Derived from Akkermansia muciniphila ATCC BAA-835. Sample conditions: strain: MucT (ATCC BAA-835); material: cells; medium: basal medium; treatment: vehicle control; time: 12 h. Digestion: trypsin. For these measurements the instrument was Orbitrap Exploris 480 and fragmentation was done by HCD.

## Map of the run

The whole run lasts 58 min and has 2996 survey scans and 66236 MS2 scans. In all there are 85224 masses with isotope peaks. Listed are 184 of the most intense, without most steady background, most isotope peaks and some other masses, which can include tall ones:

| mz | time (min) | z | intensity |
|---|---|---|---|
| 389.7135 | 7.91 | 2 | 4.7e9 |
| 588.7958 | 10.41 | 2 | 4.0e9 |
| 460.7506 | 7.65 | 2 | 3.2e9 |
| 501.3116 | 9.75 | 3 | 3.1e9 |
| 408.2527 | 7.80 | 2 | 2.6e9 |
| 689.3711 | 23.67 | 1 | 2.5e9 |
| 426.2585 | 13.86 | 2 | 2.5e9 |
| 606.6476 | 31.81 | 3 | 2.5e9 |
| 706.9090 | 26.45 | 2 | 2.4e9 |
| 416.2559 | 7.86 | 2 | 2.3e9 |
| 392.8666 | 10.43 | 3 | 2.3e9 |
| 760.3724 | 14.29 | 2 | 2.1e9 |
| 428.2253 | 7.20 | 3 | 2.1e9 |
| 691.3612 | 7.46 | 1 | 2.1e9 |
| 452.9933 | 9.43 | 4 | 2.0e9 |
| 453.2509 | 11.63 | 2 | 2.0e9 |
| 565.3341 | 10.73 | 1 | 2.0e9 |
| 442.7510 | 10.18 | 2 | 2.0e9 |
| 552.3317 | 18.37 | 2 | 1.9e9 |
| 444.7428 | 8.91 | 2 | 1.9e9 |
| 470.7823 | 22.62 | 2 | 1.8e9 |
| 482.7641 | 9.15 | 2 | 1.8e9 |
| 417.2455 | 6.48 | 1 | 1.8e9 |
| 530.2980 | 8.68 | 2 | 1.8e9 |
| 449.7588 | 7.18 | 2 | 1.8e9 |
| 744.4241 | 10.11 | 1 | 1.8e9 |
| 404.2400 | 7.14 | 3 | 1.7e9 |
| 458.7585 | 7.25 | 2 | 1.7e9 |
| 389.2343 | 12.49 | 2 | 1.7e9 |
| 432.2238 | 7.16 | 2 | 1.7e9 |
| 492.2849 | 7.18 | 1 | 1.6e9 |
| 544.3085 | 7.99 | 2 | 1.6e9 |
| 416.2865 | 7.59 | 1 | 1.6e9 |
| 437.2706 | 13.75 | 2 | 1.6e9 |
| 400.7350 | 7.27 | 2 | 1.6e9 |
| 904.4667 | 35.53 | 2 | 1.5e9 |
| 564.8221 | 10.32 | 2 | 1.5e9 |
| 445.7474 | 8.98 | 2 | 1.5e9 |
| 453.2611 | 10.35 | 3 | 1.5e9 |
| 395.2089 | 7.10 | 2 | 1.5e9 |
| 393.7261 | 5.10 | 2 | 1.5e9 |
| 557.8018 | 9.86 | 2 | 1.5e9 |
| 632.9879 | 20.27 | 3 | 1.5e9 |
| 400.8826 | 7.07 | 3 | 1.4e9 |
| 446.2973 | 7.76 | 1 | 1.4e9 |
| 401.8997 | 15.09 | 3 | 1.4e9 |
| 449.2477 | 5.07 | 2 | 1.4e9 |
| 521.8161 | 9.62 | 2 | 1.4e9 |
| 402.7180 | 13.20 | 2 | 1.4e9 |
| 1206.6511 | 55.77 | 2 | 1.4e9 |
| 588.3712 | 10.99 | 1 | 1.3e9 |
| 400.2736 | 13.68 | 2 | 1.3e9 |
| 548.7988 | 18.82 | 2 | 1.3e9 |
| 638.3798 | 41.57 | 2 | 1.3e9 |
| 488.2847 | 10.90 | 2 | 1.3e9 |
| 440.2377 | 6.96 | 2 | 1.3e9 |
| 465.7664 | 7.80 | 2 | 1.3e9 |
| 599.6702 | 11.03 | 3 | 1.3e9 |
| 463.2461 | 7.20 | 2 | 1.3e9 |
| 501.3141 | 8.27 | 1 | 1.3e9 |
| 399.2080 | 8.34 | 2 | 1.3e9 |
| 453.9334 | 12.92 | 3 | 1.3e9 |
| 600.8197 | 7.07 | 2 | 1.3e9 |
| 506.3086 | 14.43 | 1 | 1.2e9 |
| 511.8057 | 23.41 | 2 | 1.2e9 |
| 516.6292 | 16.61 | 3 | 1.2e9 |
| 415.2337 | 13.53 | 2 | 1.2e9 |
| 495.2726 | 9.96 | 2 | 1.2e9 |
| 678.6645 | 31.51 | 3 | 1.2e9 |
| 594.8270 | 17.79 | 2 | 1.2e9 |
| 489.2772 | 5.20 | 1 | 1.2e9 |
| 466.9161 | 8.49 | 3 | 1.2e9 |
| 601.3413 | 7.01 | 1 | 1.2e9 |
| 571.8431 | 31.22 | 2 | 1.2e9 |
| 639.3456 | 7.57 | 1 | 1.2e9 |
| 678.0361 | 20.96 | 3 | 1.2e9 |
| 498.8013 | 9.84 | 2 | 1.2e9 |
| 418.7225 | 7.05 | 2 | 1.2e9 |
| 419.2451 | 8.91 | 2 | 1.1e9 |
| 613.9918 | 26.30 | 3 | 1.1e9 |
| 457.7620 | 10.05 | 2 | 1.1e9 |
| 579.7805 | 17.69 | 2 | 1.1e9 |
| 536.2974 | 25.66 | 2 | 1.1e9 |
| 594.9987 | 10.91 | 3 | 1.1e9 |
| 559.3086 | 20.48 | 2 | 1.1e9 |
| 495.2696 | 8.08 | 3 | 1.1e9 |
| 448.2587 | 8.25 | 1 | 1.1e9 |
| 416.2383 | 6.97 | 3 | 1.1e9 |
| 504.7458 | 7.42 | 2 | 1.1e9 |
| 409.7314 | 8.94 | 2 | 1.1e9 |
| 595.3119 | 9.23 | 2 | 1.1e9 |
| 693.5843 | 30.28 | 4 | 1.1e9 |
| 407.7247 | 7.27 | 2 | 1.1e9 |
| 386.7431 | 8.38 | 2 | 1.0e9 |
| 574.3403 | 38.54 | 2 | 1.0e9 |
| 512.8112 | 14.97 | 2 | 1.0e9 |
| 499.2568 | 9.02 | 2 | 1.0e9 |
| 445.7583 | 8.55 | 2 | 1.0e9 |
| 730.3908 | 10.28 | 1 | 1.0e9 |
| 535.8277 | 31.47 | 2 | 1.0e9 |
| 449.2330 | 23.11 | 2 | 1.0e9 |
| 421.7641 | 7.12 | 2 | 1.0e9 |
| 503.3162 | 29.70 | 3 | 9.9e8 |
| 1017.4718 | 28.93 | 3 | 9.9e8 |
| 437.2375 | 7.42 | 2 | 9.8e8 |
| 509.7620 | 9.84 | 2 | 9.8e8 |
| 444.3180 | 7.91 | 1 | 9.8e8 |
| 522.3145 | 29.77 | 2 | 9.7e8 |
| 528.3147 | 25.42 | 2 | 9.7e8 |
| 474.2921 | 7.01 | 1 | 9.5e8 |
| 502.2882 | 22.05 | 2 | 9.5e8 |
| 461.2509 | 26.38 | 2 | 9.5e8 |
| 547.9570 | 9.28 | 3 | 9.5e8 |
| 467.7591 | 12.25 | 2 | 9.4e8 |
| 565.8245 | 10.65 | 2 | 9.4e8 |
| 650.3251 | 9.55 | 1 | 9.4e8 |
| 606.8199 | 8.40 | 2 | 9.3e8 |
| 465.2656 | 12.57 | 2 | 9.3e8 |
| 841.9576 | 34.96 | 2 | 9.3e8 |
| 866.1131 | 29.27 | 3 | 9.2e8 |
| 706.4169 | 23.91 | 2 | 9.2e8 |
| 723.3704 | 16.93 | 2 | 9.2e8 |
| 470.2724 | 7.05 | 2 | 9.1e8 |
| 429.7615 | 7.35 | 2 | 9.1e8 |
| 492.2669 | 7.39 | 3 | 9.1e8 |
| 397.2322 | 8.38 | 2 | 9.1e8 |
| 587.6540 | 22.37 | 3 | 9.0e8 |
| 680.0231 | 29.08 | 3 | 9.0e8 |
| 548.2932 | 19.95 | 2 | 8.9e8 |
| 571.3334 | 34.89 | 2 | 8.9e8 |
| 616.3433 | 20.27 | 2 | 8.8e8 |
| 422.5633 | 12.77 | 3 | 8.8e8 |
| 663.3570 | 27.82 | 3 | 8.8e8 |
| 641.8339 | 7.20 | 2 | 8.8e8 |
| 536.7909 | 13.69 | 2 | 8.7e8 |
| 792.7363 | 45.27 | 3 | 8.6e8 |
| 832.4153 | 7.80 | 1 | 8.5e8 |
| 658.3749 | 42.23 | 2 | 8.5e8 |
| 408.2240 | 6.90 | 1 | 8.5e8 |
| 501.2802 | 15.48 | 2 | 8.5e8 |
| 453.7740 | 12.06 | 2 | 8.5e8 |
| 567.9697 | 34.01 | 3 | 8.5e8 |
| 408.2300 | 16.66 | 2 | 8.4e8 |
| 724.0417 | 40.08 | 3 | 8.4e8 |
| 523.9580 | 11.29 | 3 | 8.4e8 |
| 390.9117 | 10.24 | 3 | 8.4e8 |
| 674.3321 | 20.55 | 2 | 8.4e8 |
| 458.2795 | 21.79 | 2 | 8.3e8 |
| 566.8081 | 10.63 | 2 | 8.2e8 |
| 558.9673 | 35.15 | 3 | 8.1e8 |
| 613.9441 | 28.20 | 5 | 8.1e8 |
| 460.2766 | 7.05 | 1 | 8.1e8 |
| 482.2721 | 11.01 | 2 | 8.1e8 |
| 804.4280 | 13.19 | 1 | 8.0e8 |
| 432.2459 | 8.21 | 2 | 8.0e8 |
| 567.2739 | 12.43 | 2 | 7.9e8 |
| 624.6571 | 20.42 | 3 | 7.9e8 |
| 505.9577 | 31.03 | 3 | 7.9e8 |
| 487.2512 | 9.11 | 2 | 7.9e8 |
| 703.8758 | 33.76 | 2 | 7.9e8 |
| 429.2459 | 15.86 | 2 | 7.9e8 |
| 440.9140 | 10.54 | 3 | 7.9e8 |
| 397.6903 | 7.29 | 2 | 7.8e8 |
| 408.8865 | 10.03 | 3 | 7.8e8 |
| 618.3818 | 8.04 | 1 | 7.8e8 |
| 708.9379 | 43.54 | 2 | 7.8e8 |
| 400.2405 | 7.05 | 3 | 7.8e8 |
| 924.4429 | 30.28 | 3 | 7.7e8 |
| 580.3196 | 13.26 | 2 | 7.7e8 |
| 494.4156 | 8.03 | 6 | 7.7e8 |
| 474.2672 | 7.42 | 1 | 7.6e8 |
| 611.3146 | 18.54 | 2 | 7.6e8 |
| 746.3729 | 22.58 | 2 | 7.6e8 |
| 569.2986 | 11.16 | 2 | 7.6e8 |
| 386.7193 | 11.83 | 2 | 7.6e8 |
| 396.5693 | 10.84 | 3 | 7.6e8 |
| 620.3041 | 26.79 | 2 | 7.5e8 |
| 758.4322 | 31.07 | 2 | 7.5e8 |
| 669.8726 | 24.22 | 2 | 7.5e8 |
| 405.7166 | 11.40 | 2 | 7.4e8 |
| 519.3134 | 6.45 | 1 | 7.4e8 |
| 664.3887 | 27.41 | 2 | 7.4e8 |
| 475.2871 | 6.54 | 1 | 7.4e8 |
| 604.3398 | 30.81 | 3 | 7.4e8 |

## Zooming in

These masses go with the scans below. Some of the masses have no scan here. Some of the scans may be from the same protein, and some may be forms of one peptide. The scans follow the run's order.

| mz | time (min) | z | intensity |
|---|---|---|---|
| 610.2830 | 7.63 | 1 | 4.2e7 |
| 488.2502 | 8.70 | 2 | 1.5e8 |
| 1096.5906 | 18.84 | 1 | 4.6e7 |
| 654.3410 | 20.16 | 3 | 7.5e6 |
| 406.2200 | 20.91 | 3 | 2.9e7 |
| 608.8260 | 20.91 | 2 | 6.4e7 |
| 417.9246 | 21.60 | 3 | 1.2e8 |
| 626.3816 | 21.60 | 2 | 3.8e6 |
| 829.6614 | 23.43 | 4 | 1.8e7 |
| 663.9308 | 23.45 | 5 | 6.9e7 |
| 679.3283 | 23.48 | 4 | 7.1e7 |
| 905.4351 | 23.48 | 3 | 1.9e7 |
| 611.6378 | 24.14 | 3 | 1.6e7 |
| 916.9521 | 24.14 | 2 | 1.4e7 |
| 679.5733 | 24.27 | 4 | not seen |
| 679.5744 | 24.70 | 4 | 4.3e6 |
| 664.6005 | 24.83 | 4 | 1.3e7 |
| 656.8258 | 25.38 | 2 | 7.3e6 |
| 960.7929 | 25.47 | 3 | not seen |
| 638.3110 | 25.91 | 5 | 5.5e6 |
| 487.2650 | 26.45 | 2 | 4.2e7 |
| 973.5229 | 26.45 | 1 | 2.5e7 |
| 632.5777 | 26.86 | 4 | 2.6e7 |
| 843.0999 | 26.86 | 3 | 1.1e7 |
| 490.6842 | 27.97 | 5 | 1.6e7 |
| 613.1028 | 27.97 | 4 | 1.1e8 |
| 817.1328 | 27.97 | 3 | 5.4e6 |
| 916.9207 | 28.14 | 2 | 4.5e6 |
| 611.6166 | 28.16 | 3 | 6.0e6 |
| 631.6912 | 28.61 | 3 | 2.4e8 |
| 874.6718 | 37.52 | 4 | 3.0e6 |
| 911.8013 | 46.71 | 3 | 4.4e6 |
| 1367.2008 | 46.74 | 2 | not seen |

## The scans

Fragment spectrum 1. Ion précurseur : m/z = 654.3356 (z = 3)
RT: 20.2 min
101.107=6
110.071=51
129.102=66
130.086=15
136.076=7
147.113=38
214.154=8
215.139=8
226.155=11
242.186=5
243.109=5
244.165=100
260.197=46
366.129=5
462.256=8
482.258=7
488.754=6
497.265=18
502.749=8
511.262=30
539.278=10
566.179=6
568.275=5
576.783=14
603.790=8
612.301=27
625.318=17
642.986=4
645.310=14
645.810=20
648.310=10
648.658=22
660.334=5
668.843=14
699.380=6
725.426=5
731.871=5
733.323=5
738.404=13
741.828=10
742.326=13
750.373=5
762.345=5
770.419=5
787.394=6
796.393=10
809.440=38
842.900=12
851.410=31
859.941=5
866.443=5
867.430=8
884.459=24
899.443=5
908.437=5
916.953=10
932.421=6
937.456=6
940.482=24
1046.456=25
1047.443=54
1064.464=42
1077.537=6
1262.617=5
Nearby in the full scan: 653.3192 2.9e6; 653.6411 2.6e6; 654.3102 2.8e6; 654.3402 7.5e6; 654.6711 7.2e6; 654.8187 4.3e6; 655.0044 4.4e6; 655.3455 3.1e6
Match: KNQQTVANHMAIYSDLK
Confidence: 99%
What each peak is: y1 (147.11) | y2 (260.20) | y4 (462.26) | y5 (625.32) | y6 (738.40) | y7 (809.44) | y8 (940.48) | y9 (1077.54) | y9++ (539.28) | y11 (1262.62) | y13++ (731.87) | y16++ (916.95) | b6 (699.38) | b7 (770.42) | b8 (884.46) | b9++ (511.26) | b10++ (576.78) | b11++ (612.30) | b12++ (668.84) | b13++ (750.37) | b15++ (851.41) | y1-H2O (129.10) | y1-NH3 (130.09) | y2-H2O (242.19) | y14-NH3++ (787.39) | y16-NH3++ (908.44) | b8-H2O (866.44) | b8-NH3 (867.43) | b9-NH3++ (502.75) | b10-NH3++ (568.28) | b11-NH3++ (603.79) | b12-NH3++ (660.33) | a1 (101.11) | p-NH3+++ (648.66) | NQ internal (243.11) | YSD internal (366.13) | imm(H) (110.07) | imm(Y) (136.08)

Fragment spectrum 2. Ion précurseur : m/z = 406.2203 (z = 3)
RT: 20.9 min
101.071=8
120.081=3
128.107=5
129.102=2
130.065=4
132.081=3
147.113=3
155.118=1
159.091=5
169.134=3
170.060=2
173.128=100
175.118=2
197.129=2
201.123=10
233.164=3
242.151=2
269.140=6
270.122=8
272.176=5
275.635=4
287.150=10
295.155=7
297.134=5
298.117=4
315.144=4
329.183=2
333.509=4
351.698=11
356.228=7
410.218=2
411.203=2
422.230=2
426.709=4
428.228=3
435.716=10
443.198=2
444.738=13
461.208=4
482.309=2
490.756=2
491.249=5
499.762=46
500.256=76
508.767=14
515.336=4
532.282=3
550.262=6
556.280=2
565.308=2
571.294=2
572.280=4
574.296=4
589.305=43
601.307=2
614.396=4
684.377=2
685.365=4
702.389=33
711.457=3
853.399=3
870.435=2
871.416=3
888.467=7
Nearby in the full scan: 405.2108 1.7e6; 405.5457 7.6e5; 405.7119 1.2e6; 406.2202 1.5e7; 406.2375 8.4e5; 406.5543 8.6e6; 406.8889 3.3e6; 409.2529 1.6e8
Match: SIQWLGNRDK
Confidence: 99%
What each peak is: y1 (147.11) | y4 (532.28) | y5 (589.31) | y5++ (295.16) | y6 (702.39) | y6++ (351.70) | y7 (888.47) | y7++ (444.74) | y8++ (508.77) | y9++ (565.31) | b2 (201.12) | b3 (329.18) | b6 (685.37) | y1-H2O (129.10) | y5-H2O (571.29) | y5-NH3 (572.28) | y6-H2O (684.38) | y8-H2O++ (499.76) | y8-NH3++ (500.26) | a2 (173.13) | IQ internal (242.15) | QW-CO internal (287.15) | QW internal (315.14) | IQW internal (428.23) | GNRD internal (443.20) | imm(Q) (101.07) | imm(W) (159.09)

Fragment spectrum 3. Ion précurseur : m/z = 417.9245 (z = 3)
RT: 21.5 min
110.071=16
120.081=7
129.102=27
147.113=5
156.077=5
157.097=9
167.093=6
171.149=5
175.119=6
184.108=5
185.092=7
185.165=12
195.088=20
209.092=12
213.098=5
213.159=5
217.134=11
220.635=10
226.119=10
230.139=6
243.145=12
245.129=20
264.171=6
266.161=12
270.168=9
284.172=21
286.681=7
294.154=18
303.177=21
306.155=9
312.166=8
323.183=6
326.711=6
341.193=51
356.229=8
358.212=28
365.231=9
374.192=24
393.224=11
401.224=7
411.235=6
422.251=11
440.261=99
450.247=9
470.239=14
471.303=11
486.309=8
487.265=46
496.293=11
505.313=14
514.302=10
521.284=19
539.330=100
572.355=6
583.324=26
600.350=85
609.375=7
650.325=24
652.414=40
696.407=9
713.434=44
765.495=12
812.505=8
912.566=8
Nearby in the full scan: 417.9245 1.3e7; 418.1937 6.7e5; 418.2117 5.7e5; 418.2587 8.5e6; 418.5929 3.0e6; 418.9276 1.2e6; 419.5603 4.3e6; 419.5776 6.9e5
Match: NKPFLLVVGHK
Confidence: 99%
What each peak is: y1 (147.11) | y2 (284.17) | y3 (341.19) | y4 (440.26) | y4++ (220.64) | y5 (539.33) | y5++ (270.17) | y6 (652.41) | y6++ (326.71) | y7 (765.50) | y8 (912.57) | y9++ (505.31) | b2 (243.15) | b4 (487.27) | b5 (600.35) | b6 (713.43) | b7 (812.51) | y1-H2O (129.10) | y2-H2O (266.16) | y3-H2O (323.18) | y4-H2O (422.25) | b2-NH3 (226.12) | b4-NH3 (470.24) | b5-NH3 (583.32) | b6-NH3 (696.41) | a5 (572.36) | VG internal (157.10) | GH-CO internal (167.09) | LV-CO internal (185.17) | GH internal (195.09) | LV internal (213.16) | PF-CO internal (217.13) | PF internal (245.13) | VGH internal (294.15) | PFL internal (358.21) | VVGH internal (393.22) | KPFL internal (486.31) | imm(H) (110.07) | imm(F) (120.08)

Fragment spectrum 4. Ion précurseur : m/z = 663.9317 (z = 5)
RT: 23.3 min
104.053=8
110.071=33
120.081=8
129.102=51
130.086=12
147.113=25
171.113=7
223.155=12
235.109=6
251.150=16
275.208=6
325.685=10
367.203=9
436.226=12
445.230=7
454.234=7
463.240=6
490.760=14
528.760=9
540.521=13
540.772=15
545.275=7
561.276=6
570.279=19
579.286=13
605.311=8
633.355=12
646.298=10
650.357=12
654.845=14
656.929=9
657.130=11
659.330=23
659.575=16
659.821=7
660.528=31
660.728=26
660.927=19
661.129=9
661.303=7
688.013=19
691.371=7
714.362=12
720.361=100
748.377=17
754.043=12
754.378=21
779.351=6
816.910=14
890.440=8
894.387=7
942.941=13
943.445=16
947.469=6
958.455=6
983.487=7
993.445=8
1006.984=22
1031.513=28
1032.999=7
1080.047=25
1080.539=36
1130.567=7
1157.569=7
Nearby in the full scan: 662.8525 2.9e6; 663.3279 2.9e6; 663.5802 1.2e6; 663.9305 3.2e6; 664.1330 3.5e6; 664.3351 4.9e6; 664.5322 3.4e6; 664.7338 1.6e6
Match: HLGKVDTSSMTPPANFHDDYANRPEFLKK
Confidence: 90%
What each peak is: y1 (147.11) | y2 (275.21) | y10++ (633.36) | y12++ (748.38) | y13++ (816.91) | y14++ (890.44) | y15++ (947.47) | y17++ (1031.51) | y17+++ (688.01) | y18++ (1080.05) | y18+++ (720.36) | y19++ (1130.57) | y19+++ (754.04) | b2 (251.15) | b6 (650.36) | b6++ (325.69) | b9++ (463.24) | b10++ (528.76) | b11 (1157.57) | b11++ (579.29) | y1-H2O (129.10) | y1-NH3 (130.09) | b7-H2O++ (367.20) | b9-H2O++ (454.23) | b11-H2O++ (570.28) | a2 (223.16) | p-NH3^5 (660.53) | LG internal (171.11) | YA internal (235.11) | imm(M) (104.05) | imm(H) (110.07) | imm(F) (120.08) | p-NH3^5 isotope (660.73) | p-NH3^5 2nd isotope (660.93) | p-NH3^5 3rd isotope (661.13) | y19+++ isotope (754.38)

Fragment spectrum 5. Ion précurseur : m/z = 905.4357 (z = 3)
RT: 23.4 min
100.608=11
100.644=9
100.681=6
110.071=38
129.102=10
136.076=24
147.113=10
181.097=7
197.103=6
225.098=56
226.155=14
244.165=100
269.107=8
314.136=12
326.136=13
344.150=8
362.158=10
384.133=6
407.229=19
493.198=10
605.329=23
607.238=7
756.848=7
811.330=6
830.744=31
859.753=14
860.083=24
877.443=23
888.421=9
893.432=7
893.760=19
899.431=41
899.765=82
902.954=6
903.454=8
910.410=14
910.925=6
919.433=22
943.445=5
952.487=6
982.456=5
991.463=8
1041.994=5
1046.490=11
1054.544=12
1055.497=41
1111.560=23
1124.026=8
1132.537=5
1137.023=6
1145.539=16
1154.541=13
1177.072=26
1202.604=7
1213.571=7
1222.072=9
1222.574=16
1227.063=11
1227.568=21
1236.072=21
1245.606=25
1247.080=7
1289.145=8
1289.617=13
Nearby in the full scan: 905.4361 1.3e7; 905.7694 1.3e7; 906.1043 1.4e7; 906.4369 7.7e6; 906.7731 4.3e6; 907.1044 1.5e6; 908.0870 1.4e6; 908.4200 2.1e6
Match: HSHMNGFVFNGQRPLDGSQPTYPK
Confidence: 99%
What each peak is: y1 (147.11) | y2 (244.17) | y3 (407.23) | y5 (605.33) | y8 (877.44) | y11 (1202.60) | y16++ (902.95) | y17++ (952.49) | y19++ (1054.54) | y20++ (1111.56) | y21++ (1177.07) | y22++ (1245.61) | y22+++ (830.74) | y23+++ (859.75) | b2 (225.10) | b3 (362.16) | b4 (493.20) | b5 (607.24) | b7 (811.33) | b13++ (756.85) | b16++ (919.43) | b18++ (991.46) | b19++ (1055.50) | b21++ (1154.54) | b22++ (1236.07) | y1-H2O (129.10) | y2-H2O (226.16) | b3-H2O (344.15) | b16-NH3++ (910.93) | b18-H2O++ (982.46) | b19-H2O++ (1046.49) | b21-H2O++ (1145.54) | b22-H2O++ (1227.06) | b22-NH3++ (1227.57) | a2 (197.10) | p-H2O+++ (899.43) | p-NH3+++ (899.77) | HM internal (269.11) | imm(H) (110.07) | imm(Y) (136.08) | y23+++ isotope (860.08) | y16++ isotope (903.45)

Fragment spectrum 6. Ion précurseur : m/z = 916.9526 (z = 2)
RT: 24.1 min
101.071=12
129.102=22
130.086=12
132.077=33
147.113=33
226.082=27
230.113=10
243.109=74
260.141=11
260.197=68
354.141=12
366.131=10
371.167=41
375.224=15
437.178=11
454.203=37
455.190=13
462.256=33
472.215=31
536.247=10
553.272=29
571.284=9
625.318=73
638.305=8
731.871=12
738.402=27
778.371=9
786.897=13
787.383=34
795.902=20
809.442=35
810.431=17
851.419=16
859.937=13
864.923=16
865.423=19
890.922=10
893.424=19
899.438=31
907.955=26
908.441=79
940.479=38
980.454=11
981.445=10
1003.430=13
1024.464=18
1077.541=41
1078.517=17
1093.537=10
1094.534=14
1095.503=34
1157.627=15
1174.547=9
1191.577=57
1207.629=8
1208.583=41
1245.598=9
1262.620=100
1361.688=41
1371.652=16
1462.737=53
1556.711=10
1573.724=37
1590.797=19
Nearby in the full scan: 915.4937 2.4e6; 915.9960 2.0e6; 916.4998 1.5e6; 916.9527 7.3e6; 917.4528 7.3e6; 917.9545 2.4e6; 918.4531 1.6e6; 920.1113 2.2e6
Against scan 1, this peptide measures about 128.09 Da lighter. Shared peaks include scan 1's y4, y5, y6, y7, y8, y9, y11 and y13++. Shifted by that mass: scan 1's b6 to 571.28 (b5 here).
Match: NQQTVANHMAIYSDLK
Confidence: 99%
What each peak is: y1 (147.11) | y2 (260.20) | y3 (375.22) | y4 (462.26) | y5 (625.32) | y6 (738.40) | y7 (809.44) | y8 (940.48) | y9 (1077.54) | y10 (1191.58) | y11 (1262.62) | y12 (1361.69) | y13 (1462.74) | y13++ (731.87) | y14 (1590.80) | y14++ (795.90) | y15++ (859.94) | b2 (243.11) | b3 (371.17) | b4 (472.22) | b5 (571.28) | b8 (893.42) | b9 (1024.46) | b10 (1095.50) | b11 (1208.58) | b12 (1371.65) | y1-H2O (129.10) | y1-NH3 (130.09) | y10-NH3 (1174.55) | y11-NH3 (1245.60) | y14-H2O++ (786.90) | y14-NH3++ (787.38) | y15-NH3++ (851.42) | b2-NH3 (226.08) | b3-NH3 (354.14) | b4-H2O (454.20) | b4-NH3 (455.19) | b5-H2O (553.27) | a8 (865.42) | p-NH3++ (908.44) | QT internal (230.11) | YSD internal (366.13) | imm(Q) (101.07)

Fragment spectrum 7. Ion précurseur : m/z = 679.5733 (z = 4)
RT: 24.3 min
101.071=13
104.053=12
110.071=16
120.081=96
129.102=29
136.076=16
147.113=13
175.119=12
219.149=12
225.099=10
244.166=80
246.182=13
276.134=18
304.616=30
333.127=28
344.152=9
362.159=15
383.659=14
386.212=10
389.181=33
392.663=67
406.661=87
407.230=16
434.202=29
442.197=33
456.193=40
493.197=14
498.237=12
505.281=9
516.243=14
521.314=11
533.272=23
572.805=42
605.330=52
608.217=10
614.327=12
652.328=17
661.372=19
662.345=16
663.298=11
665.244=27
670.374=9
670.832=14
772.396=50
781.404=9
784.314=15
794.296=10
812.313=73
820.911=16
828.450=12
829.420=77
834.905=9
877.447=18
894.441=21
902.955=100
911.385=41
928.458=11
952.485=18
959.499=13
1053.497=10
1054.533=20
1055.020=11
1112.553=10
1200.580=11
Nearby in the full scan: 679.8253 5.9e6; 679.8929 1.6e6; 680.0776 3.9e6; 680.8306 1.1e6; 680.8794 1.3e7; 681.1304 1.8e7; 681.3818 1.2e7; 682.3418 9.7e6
Against scan 5, this peptide measures about 0.98 Da heavier. Shared peaks include that scan's y1, y2, y3, y5, y8, y16++, y17++ and y19++. Moved by the same mass: scan 5's b7 to 812.31.
Match: HSHMN[Deamidated]GFVFNGQRPLDGSQPTYPK
Confidence: 98%
What each peak is: y1 (147.11) | y2 (244.17) | y3 (407.23) | y5 (605.33) | y8 (877.45) | y14++ (772.40) | y15++ (829.42) | y16++ (902.96) | y17++ (952.49) | y19++ (1054.53) | b2 (225.10) | b3 (362.16) | b4 (493.20) | b5++ (304.62) | b6 (665.24) | b6++ (333.13) | b7 (812.31) | b7++ (406.66) | b8 (911.39) | b8++ (456.19) | y1-H2O (129.10) | y15-NH3++ (820.91) | y16-NH3++ (894.44) | b7-H2O (794.30) | a7 (784.31) | imm(Q) (101.07) | imm(M) (104.05) | imm(H) (110.07) | imm(F) (120.08) | imm(Y) (136.08)

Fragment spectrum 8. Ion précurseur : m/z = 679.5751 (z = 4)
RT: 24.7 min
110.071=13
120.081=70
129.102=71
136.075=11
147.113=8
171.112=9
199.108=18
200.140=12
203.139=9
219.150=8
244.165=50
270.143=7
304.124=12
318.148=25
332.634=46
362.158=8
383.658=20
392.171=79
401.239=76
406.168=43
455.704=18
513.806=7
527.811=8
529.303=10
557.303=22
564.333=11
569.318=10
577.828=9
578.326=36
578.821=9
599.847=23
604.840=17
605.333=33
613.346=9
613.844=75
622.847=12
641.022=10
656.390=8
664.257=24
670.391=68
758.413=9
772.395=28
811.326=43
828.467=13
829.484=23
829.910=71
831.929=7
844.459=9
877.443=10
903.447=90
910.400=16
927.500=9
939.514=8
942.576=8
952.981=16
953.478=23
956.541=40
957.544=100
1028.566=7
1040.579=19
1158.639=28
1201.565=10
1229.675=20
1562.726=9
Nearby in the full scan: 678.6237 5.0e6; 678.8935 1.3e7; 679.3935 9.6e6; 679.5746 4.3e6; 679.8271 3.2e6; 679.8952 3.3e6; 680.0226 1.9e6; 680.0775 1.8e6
The same precursor as scan 7 and at about the same time. A modification may sit on another residue here, which would move the fragments between the two sites. Shared peaks include scan 7's b3, y1, y2, y5, y8 and y14++.
Match: HSHMNGFVFN[Deamidated]GQRPLDGSQPTYPK
Confidence: 90%
What each peak is: y1 (147.11) | y2 (244.17) | y5 (605.33) | y8 (877.44) | y14++ (772.40) | y15++ (829.91) | y16++ (903.45) | y17++ (952.98) | b3 (362.16) | b5++ (304.12) | b6 (664.26) | b6++ (332.63) | b7 (811.33) | b7++ (406.17) | b8 (910.40) | b8++ (455.70) | y1-H2O (129.10) | imm(H) (110.07) | imm(F) (120.08) | imm(Y) (136.08) | y17++ isotope (953.48)

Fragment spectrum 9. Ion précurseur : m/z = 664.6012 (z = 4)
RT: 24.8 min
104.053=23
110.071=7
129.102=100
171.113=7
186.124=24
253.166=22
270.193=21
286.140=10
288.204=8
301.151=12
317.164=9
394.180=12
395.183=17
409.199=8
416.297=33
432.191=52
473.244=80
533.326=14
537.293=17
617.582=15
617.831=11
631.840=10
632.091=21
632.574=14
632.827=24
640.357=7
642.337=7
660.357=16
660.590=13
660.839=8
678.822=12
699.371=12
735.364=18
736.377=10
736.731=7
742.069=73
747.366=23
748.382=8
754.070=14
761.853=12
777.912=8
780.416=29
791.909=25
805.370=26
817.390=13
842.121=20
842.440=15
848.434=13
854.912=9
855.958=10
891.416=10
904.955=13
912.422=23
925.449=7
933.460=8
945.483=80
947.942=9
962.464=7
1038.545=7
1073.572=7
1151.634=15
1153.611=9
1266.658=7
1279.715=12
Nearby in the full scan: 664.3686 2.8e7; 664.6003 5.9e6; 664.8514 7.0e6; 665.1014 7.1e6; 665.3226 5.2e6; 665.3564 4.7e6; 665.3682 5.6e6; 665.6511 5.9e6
Match: MGKDPITC[Propionamide]RPADLIKPGMEDLRK
Confidence: 65%
What each peak is: y3 (416.30) | y7 (848.43) | y8 (945.48) | y8++ (473.24) | y9 (1073.57) | y9++ (537.29) | y19+++ (742.07) | y20+++ (780.42) | y21++++ (617.58) | y22+++ (842.12) | y22++++ (631.84) | b3 (317.16) | b4 (432.19) | b12++ (678.82) | b13++ (735.36) | b14++ (791.91) | b15++ (855.96) | b20+++ (747.37) | y1-H2O (129.10) | y12-NH3++ (699.37) | GK internal (186.12) | LR internal (270.19) | GKD internal (301.15) | PITC[Propionamide]R internal (642.34) | imm(M) (104.05) | y21++++ isotope (617.83) | y22++++ isotope (632.09)

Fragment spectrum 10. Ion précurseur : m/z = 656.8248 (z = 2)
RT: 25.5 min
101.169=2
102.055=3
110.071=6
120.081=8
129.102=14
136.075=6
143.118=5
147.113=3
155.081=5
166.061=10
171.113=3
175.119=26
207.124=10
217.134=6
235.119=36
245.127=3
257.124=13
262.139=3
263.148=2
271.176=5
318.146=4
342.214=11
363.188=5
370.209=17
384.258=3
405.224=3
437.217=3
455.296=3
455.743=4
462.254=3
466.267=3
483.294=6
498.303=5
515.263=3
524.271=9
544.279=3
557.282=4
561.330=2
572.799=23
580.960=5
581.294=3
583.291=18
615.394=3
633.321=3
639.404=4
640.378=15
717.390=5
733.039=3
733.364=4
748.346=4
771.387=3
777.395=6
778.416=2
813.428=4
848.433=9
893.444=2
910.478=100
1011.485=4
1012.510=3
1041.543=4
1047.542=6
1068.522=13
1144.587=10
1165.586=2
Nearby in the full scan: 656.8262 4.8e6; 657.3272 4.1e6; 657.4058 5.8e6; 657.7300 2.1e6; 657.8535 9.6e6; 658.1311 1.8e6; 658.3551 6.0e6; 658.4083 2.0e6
Match: FPGYATDVVTDK
Confidence: 99%
What each peak is: y1 (147.11) | y2 (262.14) | y3 (363.19) | y4 (462.25) | y5 (561.33) | y7 (777.40) | y8 (848.43) | y9 (1011.49) | y10 (1068.52) | y11 (1165.59) | y11++ (583.29) | b2 (245.13) | y1-H2O (129.10) | a2 (217.13) | imm(F) (120.08) | imm(Y) (136.08)

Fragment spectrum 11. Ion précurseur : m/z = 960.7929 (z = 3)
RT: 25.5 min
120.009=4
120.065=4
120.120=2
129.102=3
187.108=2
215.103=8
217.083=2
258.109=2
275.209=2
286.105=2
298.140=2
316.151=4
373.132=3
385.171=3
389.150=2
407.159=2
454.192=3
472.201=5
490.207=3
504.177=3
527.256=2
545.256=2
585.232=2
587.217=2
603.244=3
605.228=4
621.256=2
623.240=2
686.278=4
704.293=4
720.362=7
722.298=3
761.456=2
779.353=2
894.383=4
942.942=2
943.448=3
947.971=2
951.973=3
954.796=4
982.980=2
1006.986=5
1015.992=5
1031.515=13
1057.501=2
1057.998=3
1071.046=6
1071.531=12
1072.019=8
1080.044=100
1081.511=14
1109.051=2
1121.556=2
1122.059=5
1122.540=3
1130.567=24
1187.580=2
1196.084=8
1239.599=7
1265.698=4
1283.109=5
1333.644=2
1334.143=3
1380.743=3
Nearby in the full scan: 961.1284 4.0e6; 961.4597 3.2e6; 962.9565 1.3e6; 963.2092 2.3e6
Compared with scan 4, the neutral mass is about 435.27 Da lighter. Shared peaks include that scan's y2, y17++, y18++ and y19++. Shifted by that mass: that scan's b11 to 722.30 (b7 here).
Match: VDTSSMTPPANFHDDYANRPEFLKK
Confidence: 99%
What each peak is: y2 (275.21) | y6 (761.46) | y10 (1265.70) | y11 (1380.74) | y16++ (982.98) | y17++ (1031.52) | y18++ (1080.04) | y19++ (1130.57) | y20++ (1196.08) | y21++ (1239.60) | y22++ (1283.11) | y23++ (1333.64) | b2 (215.10) | b3 (316.15) | b5 (490.21) | b6 (621.26) | b7 (722.30) | y1-H2O (129.10) | y18-H2O++ (1071.05) | y18-NH3++ (1071.53) | y19-H2O++ (1121.56) | y19-NH3++ (1122.06) | y20-NH3++ (1187.58) | b3-H2O (298.14) | b4-H2O (385.17) | b5-H2O (472.20) | b6-H2O (603.24) | b7-H2O (704.29) | a2 (187.11) | p-H2O+++ (954.80) | DT internal (217.08) | TSSM internal (407.16) | y23++ isotope (1334.14)

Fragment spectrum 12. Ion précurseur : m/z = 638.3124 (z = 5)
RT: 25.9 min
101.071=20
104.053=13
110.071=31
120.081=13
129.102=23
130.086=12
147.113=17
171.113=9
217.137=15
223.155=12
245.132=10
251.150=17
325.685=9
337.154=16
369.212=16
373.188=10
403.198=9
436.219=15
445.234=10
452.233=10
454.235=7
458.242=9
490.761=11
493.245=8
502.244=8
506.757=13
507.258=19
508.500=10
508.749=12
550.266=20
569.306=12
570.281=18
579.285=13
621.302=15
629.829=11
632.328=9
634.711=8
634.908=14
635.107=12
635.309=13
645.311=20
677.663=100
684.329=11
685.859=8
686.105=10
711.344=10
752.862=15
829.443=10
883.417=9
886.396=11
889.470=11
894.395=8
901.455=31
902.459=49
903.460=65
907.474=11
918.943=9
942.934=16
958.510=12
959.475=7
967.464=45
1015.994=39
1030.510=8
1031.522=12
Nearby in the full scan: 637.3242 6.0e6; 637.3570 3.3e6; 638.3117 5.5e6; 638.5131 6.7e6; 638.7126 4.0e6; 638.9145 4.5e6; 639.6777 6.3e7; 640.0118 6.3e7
Against scan 4, this peptide measures about 128.10 Da lighter. Shared peaks include scan 4's b2, b6++, b11++ and y1. Shifted by that mass, divided by the ion's charge: that scan's y10++ to 569.31 (y9++ here), y12++ to 684.33 (y11++ here), y13++ to 752.86 (y12++ here), y15++ to 883.42 (y14++ here), y17++ to 967.46 (y16++ here).
Match: HLGKVDTSSMTPPANFHDDYANRPEFLK
Confidence: 90%
What each peak is: y1 (147.11) | y9++ (569.31) | y11++ (684.33) | y12++ (752.86) | y12+++ (502.24) | y14++ (883.42) | y15++ (918.94) | y16++ (967.46) | y16+++ (645.31) | y17++ (1015.99) | y17+++ (677.66) | y18+++ (711.34) | b2 (251.15) | b6++ (325.69) | b11++ (579.29) | y1-H2O (129.10) | y1-NH3 (130.09) | b9-H2O++ (454.24) | b11-H2O++ (570.28) | a2 (223.16) | p-H2O^5 (634.71) | p-NH3^5 (634.91) | LG internal (171.11) | imm(M) (104.05) | imm(H) (110.07) | imm(F) (120.08) | p-NH3^5 isotope (635.11) | p-NH3^5 2nd isotope (635.31)

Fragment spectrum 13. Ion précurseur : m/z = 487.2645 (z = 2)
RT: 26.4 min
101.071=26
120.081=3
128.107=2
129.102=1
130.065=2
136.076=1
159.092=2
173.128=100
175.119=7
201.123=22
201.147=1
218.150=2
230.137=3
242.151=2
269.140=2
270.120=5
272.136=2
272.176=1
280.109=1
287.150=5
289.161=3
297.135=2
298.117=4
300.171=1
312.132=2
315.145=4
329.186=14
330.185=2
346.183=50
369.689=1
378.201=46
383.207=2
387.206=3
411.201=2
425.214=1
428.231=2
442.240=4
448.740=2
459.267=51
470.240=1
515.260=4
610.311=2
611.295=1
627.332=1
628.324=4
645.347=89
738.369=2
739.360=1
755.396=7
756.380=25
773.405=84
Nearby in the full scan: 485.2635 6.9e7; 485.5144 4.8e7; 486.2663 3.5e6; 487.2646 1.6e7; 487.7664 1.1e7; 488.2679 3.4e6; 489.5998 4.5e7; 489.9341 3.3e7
Relative to scan 2, this peptide measures about 243.12 Da lighter. Shared peaks include scan 2's b2. Moved by the same mass, divided by the ion's charge: that scan's y4 to 289.16 (y2 here), y5 to 346.18 (y3 here), y6 to 459.27 (y4 here), y6++ to 230.14 (y4++ here), y7 to 645.35 (y5 here).
Match: SIQWLGNR
Confidence: 99%
What each peak is: y1 (175.12) | y2 (289.16) | y3 (346.18) | y4 (459.27) | y4++ (230.14) | y5 (645.35) | y6 (773.41) | y6++ (387.21) | b2 (201.12) | b4 (515.26) | y2-NH3 (272.14) | y4-NH3 (442.24) | y5-NH3 (628.32) | y6-NH3 (756.38) | a2 (173.13) | IQ internal (242.15) | WL-CO internal (272.18) | QW-CO internal (287.15) | WL internal (300.17) | QW internal (315.15) | IQW internal (428.23) | imm(Q) (101.07) | imm(W) (159.09)

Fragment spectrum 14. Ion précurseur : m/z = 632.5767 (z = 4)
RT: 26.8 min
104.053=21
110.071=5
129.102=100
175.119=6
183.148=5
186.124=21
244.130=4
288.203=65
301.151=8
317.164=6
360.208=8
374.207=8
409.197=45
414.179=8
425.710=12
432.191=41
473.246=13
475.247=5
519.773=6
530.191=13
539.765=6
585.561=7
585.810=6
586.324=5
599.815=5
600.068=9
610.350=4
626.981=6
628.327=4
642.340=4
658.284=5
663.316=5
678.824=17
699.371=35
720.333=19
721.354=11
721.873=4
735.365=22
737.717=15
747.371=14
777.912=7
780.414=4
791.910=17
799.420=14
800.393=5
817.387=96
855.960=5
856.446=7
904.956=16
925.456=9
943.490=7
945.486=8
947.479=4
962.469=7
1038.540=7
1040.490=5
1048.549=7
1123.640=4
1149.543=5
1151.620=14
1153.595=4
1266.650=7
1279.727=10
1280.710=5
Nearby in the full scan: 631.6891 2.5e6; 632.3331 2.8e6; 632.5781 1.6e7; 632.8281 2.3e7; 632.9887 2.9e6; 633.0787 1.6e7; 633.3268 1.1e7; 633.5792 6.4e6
Match: MGKDPITC[Propionamide]RPADLIKPGMEDLR
Confidence: 65%
What each peak is: y1 (175.12) | y2 (288.20) | y5 (663.32) | y6 (720.33) | y7 (817.39) | y7++ (409.20) | y8 (945.49) | y8++ (473.25) | y10++ (586.32) | y16++ (943.49) | y18++ (1048.55) | y18+++ (699.37) | y19+++ (737.72) | y20+++ (780.41) | y20++++ (585.56) | y21+++ (799.42) | y21++++ (599.82) | b3 (317.16) | b4 (432.19) | b12++ (678.82) | b13++ (735.37) | b14++ (791.91) | b15++ (855.96) | b20+++ (747.37) | b4-H2O (414.18) | p-NH3++++ (628.33) | GK internal (186.12) | KD internal (244.13) | GKD internal (301.15) | PGMED internal (530.19) | PITC[Propionamide]R internal (642.34) | imm(M) (104.05) | y20++++ isotope (585.81) | y21++++ isotope (600.07)

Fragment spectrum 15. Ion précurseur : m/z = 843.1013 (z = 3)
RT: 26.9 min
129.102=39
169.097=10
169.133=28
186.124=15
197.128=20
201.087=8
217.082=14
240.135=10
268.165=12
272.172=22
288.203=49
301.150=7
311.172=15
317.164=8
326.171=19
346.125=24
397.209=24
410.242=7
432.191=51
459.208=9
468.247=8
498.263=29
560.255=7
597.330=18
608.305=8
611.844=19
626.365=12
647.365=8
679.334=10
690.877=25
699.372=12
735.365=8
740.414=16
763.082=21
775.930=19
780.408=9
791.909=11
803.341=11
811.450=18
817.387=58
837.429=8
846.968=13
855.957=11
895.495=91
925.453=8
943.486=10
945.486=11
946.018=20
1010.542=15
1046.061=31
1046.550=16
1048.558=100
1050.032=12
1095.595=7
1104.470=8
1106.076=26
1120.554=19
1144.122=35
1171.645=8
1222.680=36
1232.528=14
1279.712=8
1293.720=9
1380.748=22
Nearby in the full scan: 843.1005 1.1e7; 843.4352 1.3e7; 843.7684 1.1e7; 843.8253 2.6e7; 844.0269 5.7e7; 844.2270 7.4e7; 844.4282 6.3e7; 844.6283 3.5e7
Match: MGKDPITC[Propionamide]RPADLIKPGMEDLR
Confidence: 35%
What each peak is: y2 (288.20) | y7 (817.39) | y8 (945.49) | y10 (1171.65) | y16++ (943.49) | y18++ (1048.56) | y19++ (1106.08) | y20+++ (780.41) | b3 (317.16) | b4 (432.19) | b13++ (735.37) | b14++ (791.91) | b15++ (855.96) | b20++ (1120.55) | p-NH3+++ (837.43) | GKD internal (301.15) | DPI internal (326.17) | PADL internal (397.21)

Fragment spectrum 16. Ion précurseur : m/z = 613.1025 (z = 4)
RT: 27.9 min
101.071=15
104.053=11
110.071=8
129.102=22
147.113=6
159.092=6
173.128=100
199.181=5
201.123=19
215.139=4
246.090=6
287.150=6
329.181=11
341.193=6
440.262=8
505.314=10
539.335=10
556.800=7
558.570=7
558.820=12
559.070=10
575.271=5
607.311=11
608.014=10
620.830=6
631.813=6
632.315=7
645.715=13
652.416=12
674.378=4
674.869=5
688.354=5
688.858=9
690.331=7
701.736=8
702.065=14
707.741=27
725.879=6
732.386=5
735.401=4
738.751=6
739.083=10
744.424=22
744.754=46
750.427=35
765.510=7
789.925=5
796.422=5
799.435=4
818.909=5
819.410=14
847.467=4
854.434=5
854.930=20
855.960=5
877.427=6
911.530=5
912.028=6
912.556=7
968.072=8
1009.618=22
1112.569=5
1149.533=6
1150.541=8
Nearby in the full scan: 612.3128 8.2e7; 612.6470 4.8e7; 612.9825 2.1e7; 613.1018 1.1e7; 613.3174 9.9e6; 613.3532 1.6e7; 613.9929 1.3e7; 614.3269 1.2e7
Compared with scan 3, the neutral mass is about 1197.63 Da heavier. Shared peaks include scan 3's y1, y3, y4, y5, y6 and y9++.
Match: SIQWLGNRDKNKPFLLVVGHK
Confidence: 99%
What each peak is: y1 (147.11) | y3 (341.19) | y4 (440.26) | y5 (539.34) | y6 (652.42) | y9 (1009.62) | y9++ (505.31) | y16++ (911.53) | y16+++ (608.01) | y17++ (968.07) | y17+++ (645.72) | y18+++ (707.74) | y19+++ (750.43) | b2 (201.12) | b3 (329.18) | y1-H2O (129.10) | a2 (173.13) | imm(Q) (101.07) | imm(H) (110.07) | imm(W) (159.09) | y16++ isotope (912.03)

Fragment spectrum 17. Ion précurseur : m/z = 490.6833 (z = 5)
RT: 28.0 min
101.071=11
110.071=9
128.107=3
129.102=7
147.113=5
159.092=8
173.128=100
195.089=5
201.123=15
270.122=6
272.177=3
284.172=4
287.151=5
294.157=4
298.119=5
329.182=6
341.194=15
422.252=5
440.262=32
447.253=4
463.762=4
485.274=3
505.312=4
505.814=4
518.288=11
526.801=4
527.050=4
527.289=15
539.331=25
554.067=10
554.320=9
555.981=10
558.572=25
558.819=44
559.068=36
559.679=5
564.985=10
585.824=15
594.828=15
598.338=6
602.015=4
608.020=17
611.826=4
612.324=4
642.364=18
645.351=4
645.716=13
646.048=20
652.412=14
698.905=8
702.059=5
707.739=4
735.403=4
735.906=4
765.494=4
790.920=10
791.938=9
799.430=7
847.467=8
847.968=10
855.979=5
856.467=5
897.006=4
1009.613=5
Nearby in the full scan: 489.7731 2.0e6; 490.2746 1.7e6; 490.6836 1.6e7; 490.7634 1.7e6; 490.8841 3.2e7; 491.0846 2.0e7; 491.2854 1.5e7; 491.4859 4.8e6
The same neutral mass as scan 16, in a different charge state and at about the same time. The peaks in common include scan 16's y4, y5, y6, y9, y9++, y16+++, y17+++ and y18+++.
Match: SIQWLGNRDKNKPFLLVVGHK
Confidence: 99%
What each peak is: y1 (147.11) | y2 (284.17) | y3 (341.19) | y4 (440.26) | y5 (539.33) | y6 (652.41) | y7 (765.49) | y9 (1009.61) | y9++ (505.31) | y16+++ (608.02) | y17+++ (645.72) | y18+++ (707.74) | b2 (201.12) | b3 (329.18) | y1-H2O (129.10) | y4-H2O (422.25) | a2 (173.13) | VGH internal (294.16) | imm(Q) (101.07) | imm(H) (110.07) | imm(W) (159.09) | y9++ isotope (505.81) | y17+++ isotope (646.05)

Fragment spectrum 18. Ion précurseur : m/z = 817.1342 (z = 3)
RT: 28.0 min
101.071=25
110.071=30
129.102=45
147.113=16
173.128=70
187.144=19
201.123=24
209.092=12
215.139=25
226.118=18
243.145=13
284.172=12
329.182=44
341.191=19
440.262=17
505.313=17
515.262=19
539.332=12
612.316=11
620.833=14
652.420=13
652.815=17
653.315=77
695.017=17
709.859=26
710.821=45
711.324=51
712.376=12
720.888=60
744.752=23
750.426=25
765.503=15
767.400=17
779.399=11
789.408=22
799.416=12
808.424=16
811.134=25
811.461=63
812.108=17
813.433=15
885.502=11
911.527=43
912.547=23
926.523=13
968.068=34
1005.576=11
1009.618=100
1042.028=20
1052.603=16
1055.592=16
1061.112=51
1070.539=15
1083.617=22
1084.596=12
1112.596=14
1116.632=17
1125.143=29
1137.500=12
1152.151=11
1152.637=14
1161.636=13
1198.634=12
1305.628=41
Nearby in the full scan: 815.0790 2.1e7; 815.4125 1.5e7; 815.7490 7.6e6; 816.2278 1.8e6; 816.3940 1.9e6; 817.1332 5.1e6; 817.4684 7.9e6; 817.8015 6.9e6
The same neutral mass as scan 16, at another charge and at about the same time. Recurring here: scan 16's y4, y5, y6, y9, y9++, y16++, y17++ and y19+++.
Match: SIQWLGNRDKNKPFLLVVGHK
Confidence: 99%
What each peak is: y1 (147.11) | y2 (284.17) | y3 (341.19) | y4 (440.26) | y5 (539.33) | y6 (652.42) | y7 (765.50) | y9 (1009.62) | y9++ (505.31) | y16++ (911.53) | y17++ (968.07) | y18++ (1061.11) | y19++ (1125.14) | y19+++ (750.43) | b2 (201.12) | b3 (329.18) | b4 (515.26) | b7 (799.42) | b9 (1070.54) | b10 (1198.63) | b12++ (720.89) | b17++ (1005.58) | b19++ (1083.62) | b20++ (1152.15) | y1-H2O (129.10) | y18-NH3++ (1052.60) | y19-NH3++ (1116.63) | b12-NH3++ (712.38) | a2 (173.13) | p-H2O+++ (811.13) | p-NH3+++ (811.46) | KN internal (243.15) | imm(Q) (101.07) | imm(H) (110.07)

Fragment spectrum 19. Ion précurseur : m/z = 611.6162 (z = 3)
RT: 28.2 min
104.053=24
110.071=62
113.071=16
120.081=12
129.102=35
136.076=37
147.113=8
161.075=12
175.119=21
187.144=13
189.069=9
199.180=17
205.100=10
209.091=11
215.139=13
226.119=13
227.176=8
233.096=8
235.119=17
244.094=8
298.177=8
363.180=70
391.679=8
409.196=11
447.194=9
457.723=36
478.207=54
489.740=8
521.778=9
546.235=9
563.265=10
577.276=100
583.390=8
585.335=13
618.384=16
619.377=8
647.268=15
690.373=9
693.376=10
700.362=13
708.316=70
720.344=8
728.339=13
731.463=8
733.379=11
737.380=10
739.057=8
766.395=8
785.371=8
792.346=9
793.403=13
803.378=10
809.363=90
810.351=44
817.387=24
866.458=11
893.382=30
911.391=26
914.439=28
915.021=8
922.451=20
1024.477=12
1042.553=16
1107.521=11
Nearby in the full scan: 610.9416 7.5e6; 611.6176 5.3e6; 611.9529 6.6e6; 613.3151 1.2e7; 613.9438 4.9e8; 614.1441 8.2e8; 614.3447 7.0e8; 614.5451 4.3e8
Match: GMNKDTYTLTMVDGMR
Confidence: 99%
What each peak is: y1 (175.12) | y3 (363.18) | y4 (478.21) | y5 (577.28) | y6 (708.32) | y7 (809.36) | y8 (922.45) | b2 (189.07) | b5 (546.24) | b7 (810.35) | b8 (911.39) | b9 (1024.48) | b10++ (563.27) | b8-H2O (893.38) | b8-H2O++ (447.19) | b10-H2O (1107.52) | a2 (161.08) | TL-CO internal (187.14) | TM-CO internal (205.10) | TL internal (215.14) | TM internal (233.10) | imm(M) (104.05) | imm(Y) (136.08)

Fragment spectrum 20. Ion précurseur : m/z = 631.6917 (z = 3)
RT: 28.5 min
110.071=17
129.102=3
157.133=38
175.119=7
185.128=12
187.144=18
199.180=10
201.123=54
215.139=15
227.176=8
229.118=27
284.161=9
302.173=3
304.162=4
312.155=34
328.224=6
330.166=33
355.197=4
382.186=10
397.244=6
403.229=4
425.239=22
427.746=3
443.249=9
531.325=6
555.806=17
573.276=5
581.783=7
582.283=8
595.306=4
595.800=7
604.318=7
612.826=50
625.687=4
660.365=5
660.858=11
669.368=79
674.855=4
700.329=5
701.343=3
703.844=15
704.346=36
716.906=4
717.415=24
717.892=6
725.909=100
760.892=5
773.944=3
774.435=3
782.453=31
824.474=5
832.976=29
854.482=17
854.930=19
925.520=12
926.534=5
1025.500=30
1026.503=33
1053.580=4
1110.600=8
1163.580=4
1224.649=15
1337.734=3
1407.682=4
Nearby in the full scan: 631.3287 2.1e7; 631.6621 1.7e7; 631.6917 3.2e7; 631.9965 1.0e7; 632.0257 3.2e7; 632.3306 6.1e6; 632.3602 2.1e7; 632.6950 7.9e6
Match: DLTIIINGQAHSVKVER
Confidence: 99%
What each peak is: y1 (175.12) | y2 (304.16) | y3 (403.23) | y4 (531.33) | y7 (854.48) | y7++ (427.75) | y8 (925.52) | y9 (1053.58) | y10 (1110.60) | y10++ (555.81) | y11 (1224.65) | y11++ (612.83) | y12 (1337.73) | y12++ (669.37) | y13++ (725.91) | y14++ (782.45) | y15++ (832.98) | b2 (229.12) | b3 (330.17) | b4 (443.25) | y11-NH3++ (604.32) | y12-H2O++ (660.37) | y12-NH3++ (660.86) | y13-H2O++ (716.91) | y14-NH3++ (773.94) | b3-H2O (312.16) | b4-H2O (425.24) | a2 (201.12) | a3 (302.17) | p-H2O+++ (625.69) | LT-CO internal (187.14) | II-CO internal (199.18) | LT internal (215.14) | II internal (227.18) | LTI internal (328.22) | imm(H) (110.07)

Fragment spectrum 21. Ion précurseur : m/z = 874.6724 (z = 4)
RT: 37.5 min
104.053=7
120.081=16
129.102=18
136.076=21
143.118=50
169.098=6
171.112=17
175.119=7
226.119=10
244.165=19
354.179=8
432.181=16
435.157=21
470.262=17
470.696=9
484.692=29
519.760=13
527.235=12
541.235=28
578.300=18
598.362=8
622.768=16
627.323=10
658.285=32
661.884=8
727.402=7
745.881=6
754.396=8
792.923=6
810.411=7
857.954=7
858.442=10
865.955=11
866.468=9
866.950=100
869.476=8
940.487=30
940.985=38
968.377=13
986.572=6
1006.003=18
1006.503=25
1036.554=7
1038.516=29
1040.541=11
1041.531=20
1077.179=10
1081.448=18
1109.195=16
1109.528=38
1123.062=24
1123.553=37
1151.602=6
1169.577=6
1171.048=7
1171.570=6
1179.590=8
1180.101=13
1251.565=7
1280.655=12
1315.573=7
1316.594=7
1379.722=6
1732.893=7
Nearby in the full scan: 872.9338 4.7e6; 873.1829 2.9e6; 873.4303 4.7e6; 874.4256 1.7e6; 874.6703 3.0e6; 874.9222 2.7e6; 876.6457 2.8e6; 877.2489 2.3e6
Match: unassigned

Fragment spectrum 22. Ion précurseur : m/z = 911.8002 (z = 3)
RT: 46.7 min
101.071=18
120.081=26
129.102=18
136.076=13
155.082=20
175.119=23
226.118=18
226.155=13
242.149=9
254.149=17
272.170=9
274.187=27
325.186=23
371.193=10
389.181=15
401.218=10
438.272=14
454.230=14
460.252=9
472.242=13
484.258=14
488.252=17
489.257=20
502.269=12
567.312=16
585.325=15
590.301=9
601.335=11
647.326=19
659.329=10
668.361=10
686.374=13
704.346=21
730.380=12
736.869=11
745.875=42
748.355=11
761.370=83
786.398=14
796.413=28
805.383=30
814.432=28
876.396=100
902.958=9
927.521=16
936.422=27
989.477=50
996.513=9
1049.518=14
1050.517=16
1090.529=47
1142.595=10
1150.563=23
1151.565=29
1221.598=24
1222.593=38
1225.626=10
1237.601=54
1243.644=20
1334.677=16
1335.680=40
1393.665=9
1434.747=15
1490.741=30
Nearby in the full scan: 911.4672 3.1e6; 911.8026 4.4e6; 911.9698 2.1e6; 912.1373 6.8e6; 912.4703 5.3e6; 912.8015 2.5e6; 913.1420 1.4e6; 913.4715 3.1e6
Match: AGIETLTGALSQTPGVFTLDGGGTWQR
Confidence: 99%
What each peak is: y1 (175.12) | y3 (489.26) | y4 (590.30) | y5 (647.33) | y6 (704.35) | y7 (761.37) | y8 (876.40) | y9 (989.48) | y10 (1090.53) | y11 (1237.60) | y14 (1490.74) | y14++ (745.88) | b3 (242.15) | b4 (371.19) | b5 (472.24) | b6 (585.33) | b7 (686.37) | b9 (814.43) | b10 (927.52) | b12 (1142.60) | b13 (1243.64) | y14-H2O++ (736.87) | b5-H2O (454.23) | b6-H2O (567.31) | b7-H2O (668.36) | a2 (101.07) | PG internal (155.08) | PGV internal (254.15) | PGVF internal (401.22) | PGVFT internal (502.27) | imm(F) (120.08)

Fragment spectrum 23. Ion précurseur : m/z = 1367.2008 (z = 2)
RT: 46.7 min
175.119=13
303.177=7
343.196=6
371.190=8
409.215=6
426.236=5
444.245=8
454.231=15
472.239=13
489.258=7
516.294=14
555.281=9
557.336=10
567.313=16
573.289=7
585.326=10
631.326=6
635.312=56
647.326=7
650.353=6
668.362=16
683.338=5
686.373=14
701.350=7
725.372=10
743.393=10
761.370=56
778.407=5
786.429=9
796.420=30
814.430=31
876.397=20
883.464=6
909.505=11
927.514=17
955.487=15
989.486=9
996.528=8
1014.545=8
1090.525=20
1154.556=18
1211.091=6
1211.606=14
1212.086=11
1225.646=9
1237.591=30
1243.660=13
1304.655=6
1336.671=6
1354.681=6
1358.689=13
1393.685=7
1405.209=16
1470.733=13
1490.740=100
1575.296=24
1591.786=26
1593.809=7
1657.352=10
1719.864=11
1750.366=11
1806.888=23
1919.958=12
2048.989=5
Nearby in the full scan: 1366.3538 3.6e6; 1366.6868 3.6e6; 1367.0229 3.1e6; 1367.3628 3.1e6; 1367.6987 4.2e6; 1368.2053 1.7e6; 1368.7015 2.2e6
The same neutral mass as scan 22, at another charge and at about the same time. The peaks in common include that scan's y3, y5, y7, y8, y9, y10, y11 and y14.
Match: AGIETLTGALSQTPGVFTLDGGGTWQR
Confidence: 99%
What each peak is: y1 (175.12) | y2 (303.18) | y3 (489.26) | y5 (647.33) | y7 (761.37) | y8 (876.40) | y9 (989.49) | y10 (1090.53) | y11 (1237.59) | y12 (1336.67) | y13 (1393.69) | y14 (1490.74) | y15 (1591.79) | y16 (1719.86) | y17 (1806.89) | y18 (1919.96) | b4 (371.19) | b5 (472.24) | b6 (585.33) | b7 (686.37) | b8 (743.39) | b9 (814.43) | b10 (927.51) | b11 (1014.55) | b13 (1243.66) | b5-H2O (454.23) | b6-H2O (567.31) | b7-H2O (668.36) | b9-H2O (796.42) | b10-H2O (909.51) | b11-H2O (996.53) | b13-H2O (1225.65) | a4 (343.20) | a5 (444.25) | p-NH3++ (1358.69)

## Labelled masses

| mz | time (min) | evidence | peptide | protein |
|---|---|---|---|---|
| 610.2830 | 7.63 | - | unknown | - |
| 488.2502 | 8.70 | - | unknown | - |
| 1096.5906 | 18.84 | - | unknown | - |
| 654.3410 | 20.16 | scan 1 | KNQQTVANHMAIYSDLK | Sulfatase (B2UR15) |
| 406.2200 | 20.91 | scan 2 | SIQWLGNRDK | Sulfatase (B2UR15) |
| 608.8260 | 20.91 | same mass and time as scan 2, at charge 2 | SIQWLGNRDK | Sulfatase (B2UR15) |
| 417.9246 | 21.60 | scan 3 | NKPFLLVVGHK | Sulfatase (B2UR15) |
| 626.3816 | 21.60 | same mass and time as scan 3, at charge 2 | NKPFLLVVGHK | Sulfatase (B2UR15) |
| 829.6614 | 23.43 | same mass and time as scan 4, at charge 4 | HLGKVDTSSMTPPANFHDDYANRPEFLKK | Sulfatase (B2UR15) |
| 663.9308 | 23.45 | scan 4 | HLGKVDTSSMTPPANFHDDYANRPEFLKK | Sulfatase (B2UR15) |
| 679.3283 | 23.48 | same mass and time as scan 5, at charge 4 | HSHMNGFVFNGQRPLDGSQPTYPK | Sulfatase (B2UR15) |
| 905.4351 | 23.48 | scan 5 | HSHMNGFVFNGQRPLDGSQPTYPK | Sulfatase (B2UR15) |
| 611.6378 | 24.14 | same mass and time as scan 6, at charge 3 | NQQTVANHMAIYSDLK | Sulfatase (B2UR15) |
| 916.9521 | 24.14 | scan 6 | NQQTVANHMAIYSDLK | Sulfatase (B2UR15) |
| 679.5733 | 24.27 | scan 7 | HSHMN[Deamidated]GFVFNGQRPLDGSQPTYPK | Sulfatase (B2UR15) |
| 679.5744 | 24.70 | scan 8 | HSHMNGFVFN[Deamidated]GQRPLDGSQPTYPK | Sulfatase (B2UR15) |
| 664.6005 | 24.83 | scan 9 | MGKDPITC[Propionamide]RPADLIKPGMEDLRK (uncertain) | Methylmalonyl-CoA carboxytransferase (B2UP73), if the peptide is right |
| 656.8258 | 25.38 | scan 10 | FPGYATDVVTDK | Sulfatase (B2UR15) |
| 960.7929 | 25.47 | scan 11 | VDTSSMTPPANFHDDYANRPEFLKK | Sulfatase (B2UR15) |
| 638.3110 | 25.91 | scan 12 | HLGKVDTSSMTPPANFHDDYANRPEFLK | Sulfatase (B2UR15) |
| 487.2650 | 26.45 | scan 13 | SIQWLGNR | Sulfatase (B2UR15) |
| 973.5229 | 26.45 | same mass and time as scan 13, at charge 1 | SIQWLGNR | Sulfatase (B2UR15) |
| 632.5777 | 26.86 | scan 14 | MGKDPITC[Propionamide]RPADLIKPGMEDLR (uncertain) | Methylmalonyl-CoA carboxytransferase (B2UP73), if the peptide is right |
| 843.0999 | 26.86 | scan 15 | MGKDPITC[Propionamide]RPADLIKPGMEDLR (only a guess) | Methylmalonyl-CoA carboxytransferase (B2UP73), if the peptide is right |
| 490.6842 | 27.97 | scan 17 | SIQWLGNRDKNKPFLLVVGHK | Sulfatase (B2UR15) |
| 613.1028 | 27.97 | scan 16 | SIQWLGNRDKNKPFLLVVGHK | Sulfatase (B2UR15) |
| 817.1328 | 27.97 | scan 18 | SIQWLGNRDKNKPFLLVVGHK | Sulfatase (B2UR15) |
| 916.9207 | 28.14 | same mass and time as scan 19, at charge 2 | GMNKDTYTLTMVDGMR | TonB-dependent receptor (B2UM58) |
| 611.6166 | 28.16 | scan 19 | GMNKDTYTLTMVDGMR | TonB-dependent receptor (B2UM58) |
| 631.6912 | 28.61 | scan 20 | DLTIIINGQAHSVKVER | Methylmalonyl-CoA carboxytransferase (B2UP73) |
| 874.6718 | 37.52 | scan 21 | unknown | - |
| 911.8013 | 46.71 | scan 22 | AGIETLTGALSQTPGVFTLDGGGTWQR | TonB-dependent receptor (B2UM58) |
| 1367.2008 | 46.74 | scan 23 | AGIETLTGALSQTPGVFTLDGGGTWQR | TonB-dependent receptor (B2UM58) |

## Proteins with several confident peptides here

- Scans 1, 2, 3, 4, 5, 6, 7, 8, 10, 11, 12, 13, 16, 17 and 18: 11 peptides of Sulfatase (Amuc_1074, B2UR15). These scans cover residues 93-116, 171-203 and 215-259 of its 552 residues.
- Scans 19, 22 and 23: 2 peptides of TonB-dependent receptor (Amuc_1684, B2UM58). These scans cover residues 79-105 and 115-130 of its 668 residues.